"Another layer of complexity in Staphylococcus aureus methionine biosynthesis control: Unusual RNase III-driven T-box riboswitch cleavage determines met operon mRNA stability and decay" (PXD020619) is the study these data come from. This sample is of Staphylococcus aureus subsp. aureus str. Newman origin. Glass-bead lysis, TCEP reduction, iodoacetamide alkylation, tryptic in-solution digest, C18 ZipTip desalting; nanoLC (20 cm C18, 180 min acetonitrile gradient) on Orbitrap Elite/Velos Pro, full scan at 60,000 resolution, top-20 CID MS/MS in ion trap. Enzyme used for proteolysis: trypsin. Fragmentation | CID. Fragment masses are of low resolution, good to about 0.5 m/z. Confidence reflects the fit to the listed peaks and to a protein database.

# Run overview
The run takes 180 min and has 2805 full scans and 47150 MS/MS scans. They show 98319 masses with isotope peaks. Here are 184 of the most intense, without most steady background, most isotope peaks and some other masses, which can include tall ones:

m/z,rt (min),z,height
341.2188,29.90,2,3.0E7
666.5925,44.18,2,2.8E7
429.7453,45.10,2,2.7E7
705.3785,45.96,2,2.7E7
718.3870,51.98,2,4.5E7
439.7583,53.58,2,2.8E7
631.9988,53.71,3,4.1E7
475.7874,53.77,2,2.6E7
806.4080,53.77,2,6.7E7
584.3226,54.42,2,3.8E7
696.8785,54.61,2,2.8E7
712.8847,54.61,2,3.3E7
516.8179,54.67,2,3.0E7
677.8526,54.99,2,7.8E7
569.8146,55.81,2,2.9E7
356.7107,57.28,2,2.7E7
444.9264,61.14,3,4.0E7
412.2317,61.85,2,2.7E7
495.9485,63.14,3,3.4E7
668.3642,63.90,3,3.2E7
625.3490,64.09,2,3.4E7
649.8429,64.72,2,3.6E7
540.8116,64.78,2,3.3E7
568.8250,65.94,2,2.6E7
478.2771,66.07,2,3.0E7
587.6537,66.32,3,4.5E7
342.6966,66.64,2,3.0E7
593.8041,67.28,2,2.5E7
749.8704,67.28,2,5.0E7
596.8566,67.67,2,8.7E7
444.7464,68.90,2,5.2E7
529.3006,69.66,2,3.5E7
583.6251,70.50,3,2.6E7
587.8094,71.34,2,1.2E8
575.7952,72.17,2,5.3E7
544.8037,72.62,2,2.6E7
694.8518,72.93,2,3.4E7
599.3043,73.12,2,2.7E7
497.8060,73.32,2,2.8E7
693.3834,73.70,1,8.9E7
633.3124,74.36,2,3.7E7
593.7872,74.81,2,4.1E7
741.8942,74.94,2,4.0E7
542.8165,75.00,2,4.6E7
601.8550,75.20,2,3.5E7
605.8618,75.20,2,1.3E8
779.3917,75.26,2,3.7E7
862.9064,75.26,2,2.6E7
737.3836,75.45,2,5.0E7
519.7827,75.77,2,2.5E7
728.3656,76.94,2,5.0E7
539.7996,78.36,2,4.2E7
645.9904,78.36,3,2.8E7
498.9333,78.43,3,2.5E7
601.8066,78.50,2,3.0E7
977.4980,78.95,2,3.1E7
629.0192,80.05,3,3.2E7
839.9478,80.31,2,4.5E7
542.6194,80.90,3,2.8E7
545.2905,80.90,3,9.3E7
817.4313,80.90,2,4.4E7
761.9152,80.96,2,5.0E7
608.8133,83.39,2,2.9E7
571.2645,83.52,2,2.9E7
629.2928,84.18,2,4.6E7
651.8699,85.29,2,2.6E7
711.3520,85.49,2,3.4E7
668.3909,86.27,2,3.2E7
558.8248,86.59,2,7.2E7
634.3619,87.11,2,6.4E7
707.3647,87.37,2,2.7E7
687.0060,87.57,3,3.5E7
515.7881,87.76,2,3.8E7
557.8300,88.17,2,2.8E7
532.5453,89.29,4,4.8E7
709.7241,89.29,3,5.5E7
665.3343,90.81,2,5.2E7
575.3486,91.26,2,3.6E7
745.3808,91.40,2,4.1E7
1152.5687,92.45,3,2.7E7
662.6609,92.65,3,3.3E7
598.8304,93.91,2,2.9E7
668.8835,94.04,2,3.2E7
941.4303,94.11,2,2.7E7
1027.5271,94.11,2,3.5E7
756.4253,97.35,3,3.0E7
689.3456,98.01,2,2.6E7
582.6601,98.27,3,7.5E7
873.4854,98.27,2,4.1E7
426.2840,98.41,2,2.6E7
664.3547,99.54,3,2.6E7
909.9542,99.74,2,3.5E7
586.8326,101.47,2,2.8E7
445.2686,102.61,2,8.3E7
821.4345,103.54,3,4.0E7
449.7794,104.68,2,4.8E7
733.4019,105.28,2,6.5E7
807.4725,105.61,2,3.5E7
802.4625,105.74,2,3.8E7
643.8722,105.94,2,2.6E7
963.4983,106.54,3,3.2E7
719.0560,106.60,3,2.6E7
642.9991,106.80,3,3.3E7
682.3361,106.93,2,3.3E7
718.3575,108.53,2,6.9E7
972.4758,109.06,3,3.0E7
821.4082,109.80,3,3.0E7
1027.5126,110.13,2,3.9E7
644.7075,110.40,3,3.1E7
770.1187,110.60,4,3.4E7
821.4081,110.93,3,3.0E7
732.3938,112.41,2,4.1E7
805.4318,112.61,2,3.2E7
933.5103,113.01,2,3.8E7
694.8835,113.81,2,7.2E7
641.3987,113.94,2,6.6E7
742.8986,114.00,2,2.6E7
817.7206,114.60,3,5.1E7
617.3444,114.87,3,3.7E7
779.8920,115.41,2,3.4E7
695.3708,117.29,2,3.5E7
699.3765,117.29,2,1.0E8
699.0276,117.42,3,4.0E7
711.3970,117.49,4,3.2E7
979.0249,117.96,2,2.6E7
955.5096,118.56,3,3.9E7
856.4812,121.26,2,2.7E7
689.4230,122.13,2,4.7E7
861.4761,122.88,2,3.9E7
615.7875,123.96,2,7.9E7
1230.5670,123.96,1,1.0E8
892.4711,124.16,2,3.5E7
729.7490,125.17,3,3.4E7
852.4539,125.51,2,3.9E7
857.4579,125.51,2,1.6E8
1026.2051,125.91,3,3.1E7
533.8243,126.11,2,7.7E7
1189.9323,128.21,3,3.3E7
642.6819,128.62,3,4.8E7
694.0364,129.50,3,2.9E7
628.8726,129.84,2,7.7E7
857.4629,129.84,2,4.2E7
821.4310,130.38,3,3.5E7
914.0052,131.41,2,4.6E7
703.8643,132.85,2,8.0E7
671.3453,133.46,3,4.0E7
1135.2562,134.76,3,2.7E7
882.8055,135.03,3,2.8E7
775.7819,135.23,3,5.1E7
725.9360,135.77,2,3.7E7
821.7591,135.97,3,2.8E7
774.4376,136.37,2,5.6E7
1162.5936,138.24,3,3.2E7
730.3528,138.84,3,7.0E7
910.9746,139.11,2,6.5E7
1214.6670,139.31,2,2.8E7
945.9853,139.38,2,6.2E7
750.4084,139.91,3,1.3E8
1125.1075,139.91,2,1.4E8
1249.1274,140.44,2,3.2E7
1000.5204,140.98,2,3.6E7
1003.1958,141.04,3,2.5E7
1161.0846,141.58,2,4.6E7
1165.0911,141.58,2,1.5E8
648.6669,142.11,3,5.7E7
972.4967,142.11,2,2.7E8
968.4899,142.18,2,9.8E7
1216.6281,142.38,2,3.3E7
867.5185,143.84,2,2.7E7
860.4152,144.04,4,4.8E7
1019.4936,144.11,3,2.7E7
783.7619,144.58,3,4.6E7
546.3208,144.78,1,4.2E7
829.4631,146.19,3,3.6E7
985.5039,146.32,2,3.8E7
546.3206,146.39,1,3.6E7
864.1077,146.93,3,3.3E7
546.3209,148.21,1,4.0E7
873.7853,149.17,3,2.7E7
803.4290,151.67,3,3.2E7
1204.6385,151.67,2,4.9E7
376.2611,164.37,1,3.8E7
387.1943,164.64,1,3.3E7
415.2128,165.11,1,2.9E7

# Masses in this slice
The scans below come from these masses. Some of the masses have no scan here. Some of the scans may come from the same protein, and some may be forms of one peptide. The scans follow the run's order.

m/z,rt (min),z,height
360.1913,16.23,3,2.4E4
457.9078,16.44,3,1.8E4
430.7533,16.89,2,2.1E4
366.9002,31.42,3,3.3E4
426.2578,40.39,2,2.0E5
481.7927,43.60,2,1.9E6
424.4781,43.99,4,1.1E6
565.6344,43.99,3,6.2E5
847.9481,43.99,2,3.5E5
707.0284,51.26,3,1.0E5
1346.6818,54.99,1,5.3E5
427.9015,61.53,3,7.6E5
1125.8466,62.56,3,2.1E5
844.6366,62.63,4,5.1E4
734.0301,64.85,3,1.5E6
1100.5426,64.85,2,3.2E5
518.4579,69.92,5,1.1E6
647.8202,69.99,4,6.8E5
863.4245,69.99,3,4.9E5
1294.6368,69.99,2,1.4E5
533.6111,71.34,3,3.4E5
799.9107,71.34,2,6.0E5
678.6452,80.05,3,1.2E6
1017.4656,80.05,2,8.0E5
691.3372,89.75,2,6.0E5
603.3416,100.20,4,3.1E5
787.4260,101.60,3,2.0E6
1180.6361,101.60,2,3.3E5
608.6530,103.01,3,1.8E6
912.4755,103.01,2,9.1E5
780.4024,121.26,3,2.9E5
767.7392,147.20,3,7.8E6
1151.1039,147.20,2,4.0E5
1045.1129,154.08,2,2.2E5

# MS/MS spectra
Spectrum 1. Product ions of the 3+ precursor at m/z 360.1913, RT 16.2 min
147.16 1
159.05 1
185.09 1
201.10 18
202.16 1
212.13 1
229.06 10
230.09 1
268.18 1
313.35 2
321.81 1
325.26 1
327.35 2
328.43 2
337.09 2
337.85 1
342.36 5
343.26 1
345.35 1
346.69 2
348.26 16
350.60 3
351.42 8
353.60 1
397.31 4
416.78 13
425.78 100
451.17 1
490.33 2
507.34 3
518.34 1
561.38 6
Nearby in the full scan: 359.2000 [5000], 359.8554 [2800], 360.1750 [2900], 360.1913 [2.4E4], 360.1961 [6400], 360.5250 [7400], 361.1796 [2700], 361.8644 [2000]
Rank 1: DLGTNK(+8)EQR(+10), confident
Peak identities:
m/z 201.10: a2
m/z 229.06: b2
m/z 397.31: y6^2
m/z 416.78: y7-H2O^2
m/z 425.78: y7^2
m/z 561.38: y4-NH3

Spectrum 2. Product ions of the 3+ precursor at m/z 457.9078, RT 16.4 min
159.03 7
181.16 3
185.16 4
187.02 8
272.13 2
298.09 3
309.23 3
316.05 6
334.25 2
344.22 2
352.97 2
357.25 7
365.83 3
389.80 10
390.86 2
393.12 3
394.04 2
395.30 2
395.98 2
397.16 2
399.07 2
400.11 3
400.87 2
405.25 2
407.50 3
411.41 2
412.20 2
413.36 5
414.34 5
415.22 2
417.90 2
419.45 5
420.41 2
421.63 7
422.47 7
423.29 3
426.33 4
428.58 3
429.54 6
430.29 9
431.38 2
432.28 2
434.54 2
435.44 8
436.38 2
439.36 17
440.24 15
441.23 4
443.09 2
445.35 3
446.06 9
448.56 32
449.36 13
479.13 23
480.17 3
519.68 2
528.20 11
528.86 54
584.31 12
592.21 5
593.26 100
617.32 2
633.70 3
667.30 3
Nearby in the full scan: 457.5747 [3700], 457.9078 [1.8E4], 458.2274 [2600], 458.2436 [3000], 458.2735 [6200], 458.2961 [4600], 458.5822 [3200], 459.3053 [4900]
Rank 1: DAEVNAEADK(+8)K(+8)R(+10), doubtful
Peak identities:
m/z 185.16: y1
m/z 187.02: b2
m/z 298.09: b3-H2O
m/z 316.05: b3
m/z 439.36: y3-H2O
m/z 479.13: y8^2
m/z 528.86: y9^2
m/z 584.31: y10-H2O^2
m/z 593.26: y10^2

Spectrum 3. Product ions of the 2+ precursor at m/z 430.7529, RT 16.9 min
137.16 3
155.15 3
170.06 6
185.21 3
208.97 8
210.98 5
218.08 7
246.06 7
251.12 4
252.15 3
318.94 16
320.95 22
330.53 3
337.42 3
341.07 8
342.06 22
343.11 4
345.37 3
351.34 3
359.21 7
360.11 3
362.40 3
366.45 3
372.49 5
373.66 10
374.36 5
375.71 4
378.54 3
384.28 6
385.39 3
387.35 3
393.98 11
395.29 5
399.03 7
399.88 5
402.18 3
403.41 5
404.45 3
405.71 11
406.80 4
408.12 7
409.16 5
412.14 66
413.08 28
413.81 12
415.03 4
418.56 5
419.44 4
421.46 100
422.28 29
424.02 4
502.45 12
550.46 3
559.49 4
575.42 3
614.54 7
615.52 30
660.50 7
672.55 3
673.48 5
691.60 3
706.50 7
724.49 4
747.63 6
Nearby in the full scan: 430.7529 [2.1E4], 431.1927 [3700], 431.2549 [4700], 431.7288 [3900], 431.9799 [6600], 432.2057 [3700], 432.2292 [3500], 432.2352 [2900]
Rank 1: NMINK(+8)PK(+8), fairly confident
Peak identities:
m/z 137.16: y1-H2O
m/z 155.15: y1
m/z 218.08: a2
m/z 359.21: b3
m/z 373.66: y6^2
m/z 421.46: precursor-H2O^2
m/z 502.45: y4
m/z 615.52: y5
m/z 706.50: b6

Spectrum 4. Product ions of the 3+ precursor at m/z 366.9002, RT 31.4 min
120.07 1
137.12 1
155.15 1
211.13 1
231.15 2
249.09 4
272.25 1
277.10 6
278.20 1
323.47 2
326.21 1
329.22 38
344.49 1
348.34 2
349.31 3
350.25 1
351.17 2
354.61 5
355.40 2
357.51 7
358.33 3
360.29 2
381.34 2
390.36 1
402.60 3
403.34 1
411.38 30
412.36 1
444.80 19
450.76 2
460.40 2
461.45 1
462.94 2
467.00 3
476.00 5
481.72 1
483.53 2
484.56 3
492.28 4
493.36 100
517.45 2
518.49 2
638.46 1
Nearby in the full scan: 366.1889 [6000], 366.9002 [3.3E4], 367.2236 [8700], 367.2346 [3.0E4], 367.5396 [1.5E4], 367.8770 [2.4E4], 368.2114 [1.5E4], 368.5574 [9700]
Rank 1: IPAVQEAVK(+8)K(+8), confident
Peak identities:
m/z 329.22: y9^3
m/z 381.34: b4
m/z 444.80: y8^2
m/z 492.28: b5-NH3
m/z 493.36: y9^2

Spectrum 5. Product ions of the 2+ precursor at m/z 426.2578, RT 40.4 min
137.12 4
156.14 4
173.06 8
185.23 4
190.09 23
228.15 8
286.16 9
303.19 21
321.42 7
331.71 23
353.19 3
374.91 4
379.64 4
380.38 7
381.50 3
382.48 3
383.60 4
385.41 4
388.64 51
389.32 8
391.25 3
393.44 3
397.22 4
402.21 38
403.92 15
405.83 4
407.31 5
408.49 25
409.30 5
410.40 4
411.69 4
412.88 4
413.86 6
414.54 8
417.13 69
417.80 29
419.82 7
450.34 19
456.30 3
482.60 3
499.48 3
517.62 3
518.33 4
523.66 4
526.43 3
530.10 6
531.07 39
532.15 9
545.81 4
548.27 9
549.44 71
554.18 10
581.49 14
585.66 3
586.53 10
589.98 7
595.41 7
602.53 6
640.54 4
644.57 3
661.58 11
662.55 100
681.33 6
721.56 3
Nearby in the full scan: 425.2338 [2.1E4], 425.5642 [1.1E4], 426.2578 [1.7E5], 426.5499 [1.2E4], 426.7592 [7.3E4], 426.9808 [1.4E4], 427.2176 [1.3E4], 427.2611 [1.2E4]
Rank 1: K(+8)IAEVING, confident
Peak identities:
m/z 173.06: y2-NH3
m/z 190.09: y2
m/z 286.16: y3-NH3
m/z 303.19: y3 or b3-H2O
m/z 321.42: b3
m/z 331.71: b6^2
m/z 388.64: b7^2
m/z 402.21: y4
m/z 417.13: precursor-H2O^2
m/z 450.34: b4
m/z 531.07: y5
m/z 532.15: y5 iso1
m/z 549.44: b5
m/z 662.55: b6

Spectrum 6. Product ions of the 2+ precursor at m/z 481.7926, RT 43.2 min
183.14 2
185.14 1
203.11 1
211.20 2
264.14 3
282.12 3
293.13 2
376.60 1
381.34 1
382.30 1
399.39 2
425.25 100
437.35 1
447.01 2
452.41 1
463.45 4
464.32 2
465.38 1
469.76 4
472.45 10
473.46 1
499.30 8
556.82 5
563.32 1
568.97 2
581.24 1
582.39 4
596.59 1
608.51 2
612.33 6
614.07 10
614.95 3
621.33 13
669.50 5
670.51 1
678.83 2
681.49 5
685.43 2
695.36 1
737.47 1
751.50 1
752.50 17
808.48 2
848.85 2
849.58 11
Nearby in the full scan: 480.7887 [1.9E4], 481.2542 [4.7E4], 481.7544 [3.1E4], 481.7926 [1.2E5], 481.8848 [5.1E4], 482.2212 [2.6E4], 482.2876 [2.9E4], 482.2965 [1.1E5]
Rank 1: IPAVQEAVK(+8), confident
Peak identities:
m/z 211.20: b2
m/z 264.14: b3-H2O
m/z 282.12: b3
m/z 425.25: y8^2
m/z 582.39: y5
m/z 621.33: b6-NH3
m/z 752.50: y7
m/z 808.48: b8
m/z 849.58: y8

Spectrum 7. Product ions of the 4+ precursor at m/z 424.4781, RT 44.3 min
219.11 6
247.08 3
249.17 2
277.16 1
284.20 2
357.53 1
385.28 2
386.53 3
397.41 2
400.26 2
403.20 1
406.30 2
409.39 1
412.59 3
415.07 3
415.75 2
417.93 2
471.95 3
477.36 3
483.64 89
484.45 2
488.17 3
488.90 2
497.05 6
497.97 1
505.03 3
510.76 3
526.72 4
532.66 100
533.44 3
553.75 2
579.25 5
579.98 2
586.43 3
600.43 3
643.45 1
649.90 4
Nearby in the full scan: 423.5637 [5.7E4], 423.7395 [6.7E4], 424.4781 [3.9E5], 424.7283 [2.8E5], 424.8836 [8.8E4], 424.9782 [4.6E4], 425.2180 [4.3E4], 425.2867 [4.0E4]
Rank 1: VFYQHNR(+10)DEVIVR(+10), confident
Peak identities:
m/z 219.11: a2
m/z 247.08: b2
m/z 483.64: y11^3
m/z 510.76: y8^2
m/z 532.66: y12^3
m/z 579.25: y9^2
m/z 600.43: b9^2
m/z 649.90: b10^2

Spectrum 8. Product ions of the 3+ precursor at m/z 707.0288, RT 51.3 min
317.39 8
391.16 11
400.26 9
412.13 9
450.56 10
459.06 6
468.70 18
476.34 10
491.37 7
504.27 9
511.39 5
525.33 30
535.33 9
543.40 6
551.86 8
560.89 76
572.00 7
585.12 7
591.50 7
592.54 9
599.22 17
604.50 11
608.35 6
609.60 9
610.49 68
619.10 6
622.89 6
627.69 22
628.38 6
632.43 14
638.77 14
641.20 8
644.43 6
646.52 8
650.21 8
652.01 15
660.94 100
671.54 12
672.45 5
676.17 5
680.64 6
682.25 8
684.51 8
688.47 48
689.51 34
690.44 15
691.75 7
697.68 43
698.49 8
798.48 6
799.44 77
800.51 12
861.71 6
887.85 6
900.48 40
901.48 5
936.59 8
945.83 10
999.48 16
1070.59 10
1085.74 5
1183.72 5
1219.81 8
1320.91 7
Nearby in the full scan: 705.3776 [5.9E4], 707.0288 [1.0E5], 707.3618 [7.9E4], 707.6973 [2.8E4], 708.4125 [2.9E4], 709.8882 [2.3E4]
Rank 1: unassigned

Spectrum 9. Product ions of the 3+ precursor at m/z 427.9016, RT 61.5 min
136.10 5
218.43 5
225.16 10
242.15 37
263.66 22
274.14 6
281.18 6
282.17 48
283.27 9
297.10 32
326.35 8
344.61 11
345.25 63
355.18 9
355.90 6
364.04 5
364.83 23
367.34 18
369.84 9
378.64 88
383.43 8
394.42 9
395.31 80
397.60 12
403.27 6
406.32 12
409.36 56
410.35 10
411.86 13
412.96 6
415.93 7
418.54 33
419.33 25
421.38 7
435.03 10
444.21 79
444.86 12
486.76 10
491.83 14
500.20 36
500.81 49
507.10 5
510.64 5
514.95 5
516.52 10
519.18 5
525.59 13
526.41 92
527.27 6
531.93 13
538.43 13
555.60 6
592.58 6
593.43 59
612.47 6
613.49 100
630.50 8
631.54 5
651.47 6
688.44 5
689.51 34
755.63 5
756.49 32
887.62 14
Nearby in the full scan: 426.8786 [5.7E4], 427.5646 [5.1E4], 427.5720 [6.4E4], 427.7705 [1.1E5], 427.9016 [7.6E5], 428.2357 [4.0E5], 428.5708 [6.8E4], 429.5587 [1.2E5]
Rank 1: SR(+10)LPEYMIPR(+10), confident
Peak identities:
m/z 136.10: immonium Y
m/z 263.66: y4^2
m/z 282.17: y2
m/z 297.10: b5^2
m/z 345.25: y5^2
m/z 367.34: b3
m/z 369.84: b6-H2O^2
m/z 378.64: b6^2
m/z 395.31: y3
m/z 444.21: b7^2
m/z 491.83: b8-H2O^2
m/z 500.81: b8^2
m/z 514.95: y8^2
m/z 526.41: y4
m/z 527.27: y4 iso1
m/z 593.43: b5
m/z 689.51: y5
m/z 756.49: b6
m/z 887.62: b7

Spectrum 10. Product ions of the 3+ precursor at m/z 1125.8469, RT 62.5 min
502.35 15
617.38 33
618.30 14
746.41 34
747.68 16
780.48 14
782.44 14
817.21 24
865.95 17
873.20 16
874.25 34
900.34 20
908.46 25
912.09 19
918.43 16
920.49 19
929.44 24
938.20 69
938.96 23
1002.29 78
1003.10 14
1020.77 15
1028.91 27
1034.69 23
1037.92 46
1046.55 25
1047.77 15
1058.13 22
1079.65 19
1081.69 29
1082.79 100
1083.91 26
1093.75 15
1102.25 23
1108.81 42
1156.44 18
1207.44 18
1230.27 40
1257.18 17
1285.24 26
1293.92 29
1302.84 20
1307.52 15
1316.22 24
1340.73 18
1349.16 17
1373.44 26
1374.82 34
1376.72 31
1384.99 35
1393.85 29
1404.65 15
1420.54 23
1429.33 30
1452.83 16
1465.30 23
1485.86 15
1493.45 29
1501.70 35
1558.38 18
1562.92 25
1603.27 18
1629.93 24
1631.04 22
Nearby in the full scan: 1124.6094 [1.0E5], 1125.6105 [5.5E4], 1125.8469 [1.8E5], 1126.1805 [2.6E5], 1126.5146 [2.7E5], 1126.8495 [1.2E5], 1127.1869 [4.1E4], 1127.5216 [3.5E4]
Rank 1: VYEQAAQQQQQAQGANAGQNNDSTVEDAEFK(+8), fairly confident
Peak identities:
m/z 502.35: y4
m/z 617.38: y5
m/z 618.30: y5 iso1
m/z 746.41: y6
m/z 817.21: y15^2
m/z 874.25: y16^2
m/z 918.43: b8
m/z 938.20: y18^2
m/z 1002.29: y19^2
m/z 1037.92: y20^2
m/z 1046.55: b9
m/z 1257.18: b24-H2O^2
m/z 1293.92: y24^2
m/z 1376.72: y12
m/z 1501.70: b13
m/z 1629.93: b15 or y30-H2O^2

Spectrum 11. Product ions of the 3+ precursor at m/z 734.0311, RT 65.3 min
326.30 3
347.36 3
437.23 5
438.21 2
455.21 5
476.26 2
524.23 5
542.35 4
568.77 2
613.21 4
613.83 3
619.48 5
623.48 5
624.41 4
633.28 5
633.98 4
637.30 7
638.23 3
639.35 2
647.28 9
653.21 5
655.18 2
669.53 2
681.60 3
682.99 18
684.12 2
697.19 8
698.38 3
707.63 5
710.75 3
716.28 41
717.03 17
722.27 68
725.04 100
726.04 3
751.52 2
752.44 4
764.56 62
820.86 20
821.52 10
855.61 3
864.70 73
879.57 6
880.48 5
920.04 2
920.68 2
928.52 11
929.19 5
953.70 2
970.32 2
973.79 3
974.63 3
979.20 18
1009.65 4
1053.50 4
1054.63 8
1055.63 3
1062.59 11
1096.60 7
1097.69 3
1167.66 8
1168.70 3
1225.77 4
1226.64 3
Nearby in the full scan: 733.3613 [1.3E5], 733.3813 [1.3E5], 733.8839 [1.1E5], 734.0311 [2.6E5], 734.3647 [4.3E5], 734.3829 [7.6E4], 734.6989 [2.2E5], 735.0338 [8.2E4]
Rank 1: ENTQSLYVEAQTEEQVR(+10)R(+10), confident
Peak identities:
m/z 455.21: b4-H2O
m/z 633.28: y10^2
m/z 647.28: y16-H2O^3
m/z 682.99: y11^2 or b12^2
m/z 764.56: y12^2
m/z 820.86: y13^2
m/z 864.70: y14^2
m/z 928.52: y15^2
m/z 979.20: y16^2

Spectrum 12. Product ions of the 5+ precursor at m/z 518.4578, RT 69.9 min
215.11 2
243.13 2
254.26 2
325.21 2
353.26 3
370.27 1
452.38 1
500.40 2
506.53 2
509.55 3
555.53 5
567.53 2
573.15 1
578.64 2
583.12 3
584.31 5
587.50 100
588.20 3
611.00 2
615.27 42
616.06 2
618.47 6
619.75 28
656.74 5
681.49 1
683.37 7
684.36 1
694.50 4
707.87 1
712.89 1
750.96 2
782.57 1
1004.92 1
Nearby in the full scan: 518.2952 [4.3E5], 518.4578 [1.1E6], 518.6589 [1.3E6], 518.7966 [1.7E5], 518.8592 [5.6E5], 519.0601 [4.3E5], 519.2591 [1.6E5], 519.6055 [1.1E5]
Rank 1: LEGAHLDYEK(+8)ENSEHFNVEIAK(+8), fairly confident
Peak identities:
m/z 215.11: a2
m/z 353.26: b4-H2O
m/z 583.12: b10^2
m/z 587.50: b15^3
m/z 618.47: y15^3
m/z 656.74: y16^3
m/z 694.50: y17^3

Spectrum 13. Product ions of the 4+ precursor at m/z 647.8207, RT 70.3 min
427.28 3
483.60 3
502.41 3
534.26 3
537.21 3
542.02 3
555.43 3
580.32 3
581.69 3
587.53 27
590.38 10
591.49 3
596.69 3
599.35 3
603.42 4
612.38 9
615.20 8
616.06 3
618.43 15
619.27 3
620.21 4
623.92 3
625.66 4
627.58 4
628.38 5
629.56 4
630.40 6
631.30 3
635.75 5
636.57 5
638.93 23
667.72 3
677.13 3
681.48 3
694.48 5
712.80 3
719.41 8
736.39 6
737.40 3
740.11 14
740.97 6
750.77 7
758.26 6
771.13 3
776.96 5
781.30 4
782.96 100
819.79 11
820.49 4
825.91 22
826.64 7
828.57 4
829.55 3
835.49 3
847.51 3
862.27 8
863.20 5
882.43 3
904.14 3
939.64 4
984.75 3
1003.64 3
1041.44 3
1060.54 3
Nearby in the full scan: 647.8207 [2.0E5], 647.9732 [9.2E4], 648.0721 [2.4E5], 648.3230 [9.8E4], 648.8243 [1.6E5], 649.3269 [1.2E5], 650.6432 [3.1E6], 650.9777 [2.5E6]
Rank 1: LEGAHLDYEK(+8)ENSEHFNVEIAK(+8), confident
Peak identities:
m/z 618.43: y15^3
m/z 681.48: y6
m/z 736.39: b7
m/z 737.40: b7 iso1
m/z 740.11: y18^3
m/z 782.96: y20^3
m/z 825.91: y21^3
m/z 828.57: y7
m/z 829.55: y7 iso1

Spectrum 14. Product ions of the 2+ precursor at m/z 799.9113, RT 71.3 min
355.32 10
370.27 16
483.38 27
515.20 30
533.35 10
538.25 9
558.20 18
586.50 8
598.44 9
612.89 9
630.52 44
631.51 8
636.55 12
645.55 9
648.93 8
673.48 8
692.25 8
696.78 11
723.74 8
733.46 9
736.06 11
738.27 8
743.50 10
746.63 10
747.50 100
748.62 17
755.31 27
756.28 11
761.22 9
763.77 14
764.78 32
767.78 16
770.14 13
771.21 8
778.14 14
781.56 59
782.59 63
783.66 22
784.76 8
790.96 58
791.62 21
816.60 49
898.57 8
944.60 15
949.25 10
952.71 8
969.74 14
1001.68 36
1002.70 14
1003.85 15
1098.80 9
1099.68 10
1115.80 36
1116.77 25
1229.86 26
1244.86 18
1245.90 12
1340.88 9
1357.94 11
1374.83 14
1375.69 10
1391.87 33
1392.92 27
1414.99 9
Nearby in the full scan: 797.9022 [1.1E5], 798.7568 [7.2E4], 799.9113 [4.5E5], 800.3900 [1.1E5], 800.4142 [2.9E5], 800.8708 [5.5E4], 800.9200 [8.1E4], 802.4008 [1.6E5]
Rank 1: AK(+8)FENGQWFIQGR(+10), confident
Peak identities:
m/z 355.32: b3
m/z 370.27: y3
m/z 483.38: y4
m/z 598.44: b5
m/z 630.52: y5
m/z 631.51: y5 iso1
m/z 696.78: y11^2
m/z 764.78: y12^2
m/z 790.96: precursor-H2O^2
m/z 816.60: y6
m/z 944.60: y7
m/z 952.71: b8-NH3
m/z 969.74: b8
m/z 1001.68: y8
m/z 1002.70: y8 iso1
m/z 1098.80: b9-H2O or y9-NH3
m/z 1099.68: b9-NH3
m/z 1115.80: y9
m/z 1229.86: b10
m/z 1244.86: y10
m/z 1245.90: y10 iso1
m/z 1340.88: b11-NH3
m/z 1357.94: b11
m/z 1374.83: y11-NH3
m/z 1375.69: y11-NH3 iso1
m/z 1391.87: y11
m/z 1392.92: y11 iso1
m/z 1414.99: b12

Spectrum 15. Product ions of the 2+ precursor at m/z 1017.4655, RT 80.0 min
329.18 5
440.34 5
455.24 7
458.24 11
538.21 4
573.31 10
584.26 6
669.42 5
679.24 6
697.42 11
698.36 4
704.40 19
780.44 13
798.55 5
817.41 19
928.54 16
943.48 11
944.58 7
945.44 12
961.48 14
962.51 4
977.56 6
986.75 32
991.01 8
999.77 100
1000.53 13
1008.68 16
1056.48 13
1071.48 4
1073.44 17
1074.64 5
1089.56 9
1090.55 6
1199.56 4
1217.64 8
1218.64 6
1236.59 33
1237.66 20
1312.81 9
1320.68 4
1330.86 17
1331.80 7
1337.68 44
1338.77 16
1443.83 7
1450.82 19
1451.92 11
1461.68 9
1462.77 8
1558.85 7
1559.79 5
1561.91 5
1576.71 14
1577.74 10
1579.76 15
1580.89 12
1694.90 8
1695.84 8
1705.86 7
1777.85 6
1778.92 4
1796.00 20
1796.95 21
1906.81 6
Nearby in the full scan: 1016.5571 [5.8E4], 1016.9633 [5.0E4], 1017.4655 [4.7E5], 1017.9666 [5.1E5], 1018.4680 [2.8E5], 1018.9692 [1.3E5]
Rank 1: HTTDELTYQQLMDESSK(+8), confident
Peak identities:
m/z 329.18: y3
m/z 440.34: y4-H2O
m/z 455.24: b4
m/z 458.24: y4
m/z 573.31: y5
m/z 584.26: b5
m/z 679.24: b6-H2O
m/z 697.42: b6
m/z 698.36: b6 iso1
m/z 704.40: y6
m/z 780.44: b7-H2O
m/z 798.55: b7
m/z 817.41: y7
m/z 928.54: y8-NH3
m/z 943.48: b8-H2O
m/z 944.58: b8-H2O iso1
m/z 945.44: y8
m/z 961.48: b8
m/z 962.51: b8 iso1
m/z 1008.68: precursor-H2O^2
m/z 1056.48: y9-NH3
m/z 1071.48: b9-H2O
m/z 1073.44: y9
m/z 1074.64: y9 iso1
m/z 1089.56: b9
m/z 1090.55: b9 iso1
m/z 1199.56: b10-H2O
m/z 1217.64: b10
m/z 1236.59: y10
m/z 1237.66: y10 iso1
m/z 1312.81: b11-H2O
m/z 1320.68: y11-NH3
m/z 1330.86: b11
m/z 1331.80: b11 iso1
m/z 1337.68: y11
m/z 1338.77: y11 iso1
m/z 1443.83: b12-H2O
m/z 1450.82: y12
m/z 1451.92: y12 iso1
m/z 1461.68: b12
m/z 1462.77: b12 iso1
m/z 1558.85: b13-H2O
m/z 1561.91: y13-H2O
m/z 1576.71: b13
m/z 1577.74: b13 iso1
m/z 1579.76: y13
m/z 1580.89: y13 iso1
m/z 1694.90: y14
m/z 1695.84: y14 iso1
m/z 1705.86: b14
m/z 1777.85: y15-H2O
m/z 1796.00: y15
m/z 1796.95: y15 iso1

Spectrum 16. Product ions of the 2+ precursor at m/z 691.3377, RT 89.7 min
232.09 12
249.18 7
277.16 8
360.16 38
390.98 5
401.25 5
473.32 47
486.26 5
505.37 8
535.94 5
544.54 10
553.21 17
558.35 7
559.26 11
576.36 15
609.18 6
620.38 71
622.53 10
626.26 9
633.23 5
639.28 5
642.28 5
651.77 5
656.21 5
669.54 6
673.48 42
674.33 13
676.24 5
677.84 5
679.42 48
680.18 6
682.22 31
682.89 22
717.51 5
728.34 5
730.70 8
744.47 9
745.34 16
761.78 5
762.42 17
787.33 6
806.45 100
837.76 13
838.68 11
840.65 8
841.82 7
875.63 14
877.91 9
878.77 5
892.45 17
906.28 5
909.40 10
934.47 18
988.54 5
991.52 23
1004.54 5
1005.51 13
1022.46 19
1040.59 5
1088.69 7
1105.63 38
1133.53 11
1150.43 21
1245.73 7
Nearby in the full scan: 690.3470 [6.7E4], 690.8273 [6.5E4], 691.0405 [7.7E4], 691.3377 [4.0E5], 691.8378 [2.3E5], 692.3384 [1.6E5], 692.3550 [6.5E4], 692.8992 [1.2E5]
Rank 1: FENGQWFIQGR, confident
Peak identities:
m/z 232.09: y2
m/z 249.18: a2
m/z 277.16: b2
m/z 360.16: y3
m/z 473.32: y4
m/z 553.21: y9^2
m/z 558.35: b5-H2O
m/z 559.26: b5-NH3
m/z 576.36: b5
m/z 620.38: y5
m/z 682.22: precursor-H2O^2
m/z 745.34: b6-NH3
m/z 762.42: b6
m/z 806.45: y6
m/z 892.45: b7-NH3
m/z 909.40: b7
m/z 934.47: y7
m/z 991.52: y8
m/z 1004.54: b8-H2O
m/z 1005.51: b8-NH3
m/z 1022.46: b8
m/z 1088.69: y9-NH3
m/z 1105.63: y9
m/z 1133.53: b9-NH3
m/z 1150.43: b9

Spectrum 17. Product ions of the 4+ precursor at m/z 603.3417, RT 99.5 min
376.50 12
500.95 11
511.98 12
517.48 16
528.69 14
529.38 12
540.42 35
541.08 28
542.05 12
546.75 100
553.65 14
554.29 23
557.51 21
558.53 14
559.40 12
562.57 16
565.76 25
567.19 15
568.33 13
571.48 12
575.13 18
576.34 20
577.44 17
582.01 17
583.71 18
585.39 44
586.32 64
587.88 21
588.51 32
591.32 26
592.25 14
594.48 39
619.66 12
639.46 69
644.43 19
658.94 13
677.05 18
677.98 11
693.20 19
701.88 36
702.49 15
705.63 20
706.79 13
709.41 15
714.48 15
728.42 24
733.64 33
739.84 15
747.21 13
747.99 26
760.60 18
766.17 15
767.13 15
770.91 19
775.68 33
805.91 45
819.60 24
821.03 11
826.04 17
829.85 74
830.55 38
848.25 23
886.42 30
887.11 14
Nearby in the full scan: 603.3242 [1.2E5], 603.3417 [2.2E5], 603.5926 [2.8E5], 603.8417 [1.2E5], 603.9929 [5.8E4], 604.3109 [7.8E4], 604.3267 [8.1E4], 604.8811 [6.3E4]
Rank 1: GK(+8)PQIEVTFDIDK(+8)NGIVNVTAK(+8), fairly confident
Peak identities:
m/z 540.42: y5
m/z 587.88: y11^2
m/z 639.46: y6
m/z 644.43: y12^2 or b6-NH3
m/z 701.88: y13^2
m/z 775.68: y14^2
m/z 826.04: y15^2
m/z 829.85: b15^2

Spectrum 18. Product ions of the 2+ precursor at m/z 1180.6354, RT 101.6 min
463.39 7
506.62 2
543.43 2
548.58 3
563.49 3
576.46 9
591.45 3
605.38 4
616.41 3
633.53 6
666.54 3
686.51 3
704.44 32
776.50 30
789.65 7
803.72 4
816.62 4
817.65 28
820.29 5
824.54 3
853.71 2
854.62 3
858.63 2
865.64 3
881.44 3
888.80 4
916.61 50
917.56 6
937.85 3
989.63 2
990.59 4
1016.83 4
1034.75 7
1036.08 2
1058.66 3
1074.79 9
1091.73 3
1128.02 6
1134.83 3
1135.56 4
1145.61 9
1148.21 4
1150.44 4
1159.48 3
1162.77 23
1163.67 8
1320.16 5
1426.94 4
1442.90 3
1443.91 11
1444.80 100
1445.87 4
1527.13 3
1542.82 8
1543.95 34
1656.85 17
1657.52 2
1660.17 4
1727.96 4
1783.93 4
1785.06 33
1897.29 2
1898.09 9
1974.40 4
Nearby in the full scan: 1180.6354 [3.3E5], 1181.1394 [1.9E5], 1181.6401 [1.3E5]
Rank 1: VIHLIGAIVPTTEVTDNAEMTK(+8), confident
Peak identities:
m/z 463.39: b4
m/z 548.58: a5
m/z 576.46: b5
m/z 633.53: b6
m/z 686.51: b7-H2O
m/z 704.44: b7
m/z 789.65: a8
m/z 817.65: b8
m/z 888.80: a9
m/z 916.61: b9
m/z 917.56: y8
m/z 1074.79: y20^2
m/z 1145.61: y10
m/z 1443.91: b14
m/z 1444.80: y13
m/z 1445.87: y13 iso1
m/z 1527.13: b15-H2O
m/z 1543.95: y14
m/z 1656.85: y15
m/z 1660.17: b16
m/z 1727.96: y16
m/z 1785.06: y17
m/z 1898.09: y18

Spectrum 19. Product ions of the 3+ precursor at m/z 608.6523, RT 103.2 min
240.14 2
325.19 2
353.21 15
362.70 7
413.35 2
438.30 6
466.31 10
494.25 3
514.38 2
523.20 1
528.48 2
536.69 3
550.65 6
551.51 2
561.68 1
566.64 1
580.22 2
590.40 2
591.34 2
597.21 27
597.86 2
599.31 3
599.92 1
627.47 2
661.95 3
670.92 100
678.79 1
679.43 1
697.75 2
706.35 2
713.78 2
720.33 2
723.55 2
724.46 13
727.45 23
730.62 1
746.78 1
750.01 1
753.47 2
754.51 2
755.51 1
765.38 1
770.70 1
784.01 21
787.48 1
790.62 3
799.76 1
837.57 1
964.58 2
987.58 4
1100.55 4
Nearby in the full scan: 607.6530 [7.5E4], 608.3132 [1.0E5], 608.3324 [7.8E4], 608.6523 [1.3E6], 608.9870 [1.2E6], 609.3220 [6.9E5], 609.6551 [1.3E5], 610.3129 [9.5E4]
Rank 1: K(+8)FEWMEQLPLTSNGK(+8), confident
Peak identities:
m/z 362.70: y7^2
m/z 494.25: b7^2
m/z 514.38: y5
m/z 590.40: b9-H2O^2
m/z 724.46: y7
m/z 837.57: y8
m/z 987.58: b7
m/z 1100.55: b8

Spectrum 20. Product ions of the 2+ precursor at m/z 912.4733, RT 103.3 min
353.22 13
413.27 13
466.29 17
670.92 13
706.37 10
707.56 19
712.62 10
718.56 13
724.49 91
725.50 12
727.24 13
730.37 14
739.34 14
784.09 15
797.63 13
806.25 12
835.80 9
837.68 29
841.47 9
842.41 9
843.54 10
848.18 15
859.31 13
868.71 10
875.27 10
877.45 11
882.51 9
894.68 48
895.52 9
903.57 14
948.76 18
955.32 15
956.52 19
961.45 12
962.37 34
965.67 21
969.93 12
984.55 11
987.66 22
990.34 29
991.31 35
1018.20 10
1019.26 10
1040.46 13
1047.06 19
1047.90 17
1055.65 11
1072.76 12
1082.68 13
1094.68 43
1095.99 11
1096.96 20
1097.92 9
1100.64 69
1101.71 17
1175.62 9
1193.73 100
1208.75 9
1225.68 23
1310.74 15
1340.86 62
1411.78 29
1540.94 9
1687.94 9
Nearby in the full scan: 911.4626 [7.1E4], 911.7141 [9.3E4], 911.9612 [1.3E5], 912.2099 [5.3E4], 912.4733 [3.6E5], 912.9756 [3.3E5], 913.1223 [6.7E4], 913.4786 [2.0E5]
The same neutral mass as scan 19, in a different charge state and at about the same time. Recurring here: that scan's b7, b8, y7 and y8.
Rank 1: K(+8)FEWMEQLPLTSNGK(+8), confident
Peak identities:
m/z 413.27: y4 or b3
m/z 724.49: y7
m/z 725.50: y7 iso1
m/z 730.37: b5
m/z 837.68: y8
m/z 841.47: b6-H2O
m/z 842.41: b6-NH3
m/z 903.57: precursor-H2O^2
m/z 965.67: y9
m/z 987.66: b7
m/z 1082.68: b8-H2O
m/z 1094.68: y10
m/z 1100.64: b8
m/z 1101.71: b8 iso1
m/z 1225.68: y11
m/z 1310.74: b10
m/z 1411.78: y12 or b11
m/z 1540.94: y13
m/z 1687.94: y14

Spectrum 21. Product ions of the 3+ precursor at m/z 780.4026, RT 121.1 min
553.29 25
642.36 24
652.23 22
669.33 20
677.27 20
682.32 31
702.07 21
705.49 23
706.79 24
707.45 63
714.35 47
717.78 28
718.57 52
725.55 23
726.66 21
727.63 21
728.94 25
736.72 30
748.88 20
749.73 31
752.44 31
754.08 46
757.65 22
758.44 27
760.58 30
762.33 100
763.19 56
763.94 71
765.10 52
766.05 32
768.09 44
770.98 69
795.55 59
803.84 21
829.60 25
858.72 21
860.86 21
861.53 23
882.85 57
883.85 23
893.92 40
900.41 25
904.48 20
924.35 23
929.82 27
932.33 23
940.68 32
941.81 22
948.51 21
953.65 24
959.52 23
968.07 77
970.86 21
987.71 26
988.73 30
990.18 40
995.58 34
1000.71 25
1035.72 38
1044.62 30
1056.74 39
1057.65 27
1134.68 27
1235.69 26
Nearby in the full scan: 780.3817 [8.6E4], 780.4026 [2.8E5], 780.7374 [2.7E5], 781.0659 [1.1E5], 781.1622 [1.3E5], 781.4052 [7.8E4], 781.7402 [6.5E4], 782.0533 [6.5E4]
Rank 1: IIGIDLGTTNSC(cam)VTVLEGDEPK(+8), tentative
Peak identities:
m/z 553.29: y5
m/z 682.32: y6
m/z 795.55: y7
m/z 829.60: y15^2 or b16^2
m/z 893.92: b17^2
m/z 995.58: y9
m/z 1035.72: b20-H2O^2
m/z 1044.62: b20^2

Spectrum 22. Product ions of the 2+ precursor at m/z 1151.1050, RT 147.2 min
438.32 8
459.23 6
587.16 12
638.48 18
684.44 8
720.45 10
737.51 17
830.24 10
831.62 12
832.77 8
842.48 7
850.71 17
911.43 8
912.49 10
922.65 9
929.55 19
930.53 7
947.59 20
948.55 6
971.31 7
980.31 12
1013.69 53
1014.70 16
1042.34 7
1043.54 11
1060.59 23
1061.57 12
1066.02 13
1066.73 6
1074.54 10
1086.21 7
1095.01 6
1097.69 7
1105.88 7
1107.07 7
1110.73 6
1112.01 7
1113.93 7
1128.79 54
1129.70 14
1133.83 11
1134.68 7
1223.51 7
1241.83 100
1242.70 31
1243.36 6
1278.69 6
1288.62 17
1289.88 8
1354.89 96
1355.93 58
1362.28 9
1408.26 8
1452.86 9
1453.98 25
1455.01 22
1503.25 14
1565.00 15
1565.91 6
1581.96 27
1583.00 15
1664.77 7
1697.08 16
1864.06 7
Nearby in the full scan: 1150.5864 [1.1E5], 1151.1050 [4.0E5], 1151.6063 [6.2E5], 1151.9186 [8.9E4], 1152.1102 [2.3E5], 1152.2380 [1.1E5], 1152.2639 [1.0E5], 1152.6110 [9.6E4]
Rank 1: LGGDDFDQVIIDYLVAEFK(+8)K(+8), confident
Peak identities:
m/z 438.32: y3
m/z 638.48: y5
m/z 720.45: b7
m/z 737.51: y6
m/z 850.71: y7
m/z 922.65: y15^2
m/z 929.55: b9-H2O
m/z 947.59: b9
m/z 948.55: b9 iso1
m/z 971.31: y16-H2O^2
m/z 980.31: y16^2
m/z 1013.69: y8
m/z 1014.70: y8 iso1
m/z 1043.54: b10-NH3
m/z 1060.59: b10
m/z 1061.57: b10 iso1
m/z 1110.73: y9-H2O
m/z 1128.79: y9
m/z 1129.70: y9 iso1
m/z 1241.83: y10
m/z 1242.70: y10 iso1
m/z 1288.62: b12
m/z 1354.89: y11
m/z 1355.93: y11 iso1
m/z 1453.98: y12
m/z 1455.01: y12 iso1
m/z 1565.00: y13-NH3 or b14
m/z 1581.96: y13
m/z 1583.00: y13 iso1
m/z 1697.08: y14
m/z 1864.06: b17

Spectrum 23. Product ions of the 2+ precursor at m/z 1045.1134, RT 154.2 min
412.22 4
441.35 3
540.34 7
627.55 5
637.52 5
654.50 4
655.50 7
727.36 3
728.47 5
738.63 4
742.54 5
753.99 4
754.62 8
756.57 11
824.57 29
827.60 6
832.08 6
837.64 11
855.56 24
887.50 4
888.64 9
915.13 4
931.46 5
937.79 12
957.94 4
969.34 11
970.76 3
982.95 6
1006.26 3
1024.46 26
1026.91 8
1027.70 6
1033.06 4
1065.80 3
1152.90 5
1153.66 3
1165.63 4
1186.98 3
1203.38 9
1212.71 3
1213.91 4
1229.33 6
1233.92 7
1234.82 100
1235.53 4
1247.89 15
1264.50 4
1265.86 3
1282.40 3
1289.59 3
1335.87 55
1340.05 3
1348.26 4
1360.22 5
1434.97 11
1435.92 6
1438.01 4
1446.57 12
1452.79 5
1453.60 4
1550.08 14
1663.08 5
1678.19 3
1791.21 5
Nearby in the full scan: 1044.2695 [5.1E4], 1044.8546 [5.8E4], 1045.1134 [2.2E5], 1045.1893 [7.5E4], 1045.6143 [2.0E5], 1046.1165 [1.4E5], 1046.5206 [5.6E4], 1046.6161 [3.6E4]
Rank 1: DVVLLDVTPLSLGIEILGGR(+10), confident
Peak identities:
m/z 412.22: y4
m/z 540.34: b5
m/z 627.55: a6
m/z 654.50: y6
m/z 655.50: b6
m/z 754.62: b7
m/z 824.57: y8
m/z 827.60: a8
m/z 832.08: y16^2
m/z 837.64: b8-H2O
m/z 855.56: b8
m/z 888.64: y17^2
m/z 937.79: y9
m/z 1024.46: y10
m/z 1065.80: b10
m/z 1152.90: b11
m/z 1234.82: y12
m/z 1247.89: b12-H2O
m/z 1265.86: b12
m/z 1335.87: y13
m/z 1434.97: y14
m/z 1550.08: y15
m/z 1663.08: y16
m/z 1678.19: b16
m/z 1791.21: b17

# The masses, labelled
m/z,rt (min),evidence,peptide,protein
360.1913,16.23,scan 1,DLGTNK(+8)EQR(+10),dnaK
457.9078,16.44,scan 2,DAEVNAEADK(+8)K(+8)R(+10) (only a guess),"dnaK, if the peptide is right"
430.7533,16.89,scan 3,NMINK(+8)PK(+8),dltA
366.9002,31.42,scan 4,IPAVQEAVK(+8)K(+8),dnaK
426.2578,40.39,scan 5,K(+8)IAEVING,dltA
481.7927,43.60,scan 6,IPAVQEAVK(+8),dnaK
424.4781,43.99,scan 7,VFYQHNR(+10)DEVIVR(+10),rpoY
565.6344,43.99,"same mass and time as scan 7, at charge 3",VFYQHNR(+10)DEVIVR(+10),rpoY
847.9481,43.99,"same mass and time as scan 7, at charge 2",VFYQHNR(+10)DEVIVR(+10),rpoY
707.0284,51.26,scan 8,unlabelled,-
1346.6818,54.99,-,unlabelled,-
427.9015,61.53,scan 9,SR(+10)LPEYMIPR(+10),dltA
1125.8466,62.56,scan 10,VYEQAAQQQQQAQGANAGQNNDSTVEDAEFK(+8),dnaK
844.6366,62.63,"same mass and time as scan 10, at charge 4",VYEQAAQQQQQAQGANAGQNNDSTVEDAEFK(+8),dnaK
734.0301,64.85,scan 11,ENTQSLYVEAQTEEQVR(+10)R(+10),rpoY
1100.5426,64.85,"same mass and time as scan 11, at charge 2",ENTQSLYVEAQTEEQVR(+10)R(+10),rpoY
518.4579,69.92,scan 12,LEGAHLDYEK(+8)ENSEHFNVEIAK(+8),rpoY
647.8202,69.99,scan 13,LEGAHLDYEK(+8)ENSEHFNVEIAK(+8),rpoY
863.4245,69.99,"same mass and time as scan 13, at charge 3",LEGAHLDYEK(+8)ENSEHFNVEIAK(+8),rpoY
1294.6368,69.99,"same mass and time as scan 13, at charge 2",LEGAHLDYEK(+8)ENSEHFNVEIAK(+8),rpoY
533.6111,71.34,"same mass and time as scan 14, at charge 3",AK(+8)FENGQWFIQGR(+10),dltA
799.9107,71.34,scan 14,AK(+8)FENGQWFIQGR(+10),dltA
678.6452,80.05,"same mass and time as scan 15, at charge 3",HTTDELTYQQLMDESSK(+8),dltA
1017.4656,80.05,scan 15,HTTDELTYQQLMDESSK(+8),dltA
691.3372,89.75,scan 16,FENGQWFIQGR,dltA
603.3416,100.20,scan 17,GK(+8)PQIEVTFDIDK(+8)NGIVNVTAK(+8),dnaK
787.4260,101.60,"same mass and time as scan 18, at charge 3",VIHLIGAIVPTTEVTDNAEMTK(+8),dltA
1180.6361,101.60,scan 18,VIHLIGAIVPTTEVTDNAEMTK(+8),dltA
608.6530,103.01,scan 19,K(+8)FEWMEQLPLTSNGK(+8),dltA
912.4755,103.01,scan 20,K(+8)FEWMEQLPLTSNGK(+8),dltA
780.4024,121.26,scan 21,IIGIDLGTTNSC(cam)VTVLEGDEPK(+8) (uncertain),"dnaK, if the peptide is right"
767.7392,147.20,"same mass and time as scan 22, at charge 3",LGGDDFDQVIIDYLVAEFK(+8)K(+8),dnaK
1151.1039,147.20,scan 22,LGGDDFDQVIIDYLVAEFK(+8)K(+8),dnaK
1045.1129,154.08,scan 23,DVVLLDVTPLSLGIEILGGR(+10),dnaK

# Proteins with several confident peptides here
- Scans 1, 4, 6, 10, 17, 22 and 23: 7 peptides of Chaperone protein DnaK (dnaK, A6QHC3). These scans cover residues 197-216, 316-325, 358-377, 438-468 and 572-602 of its 610 residues. Scans 2 and 21 may belong here too.
- Scans 3, 5, 9, 14, 15, 16, 18, 19 and 20: 8 peptides of D-alanine--D-alanyl carrier protein ligase (dltA, A6QFE3). These scans cover residues 23-39, 211-217, 367-379, 420-441, 449-473 and 478-485 of its 485 residues.
- Scans 7, 11, 12 and 13: 3 peptides of DNA-directed RNA polymerase subunit epsilon (rpoY, Q931U1). These scans cover residues 6-36 and 51-72 of its 72 residues.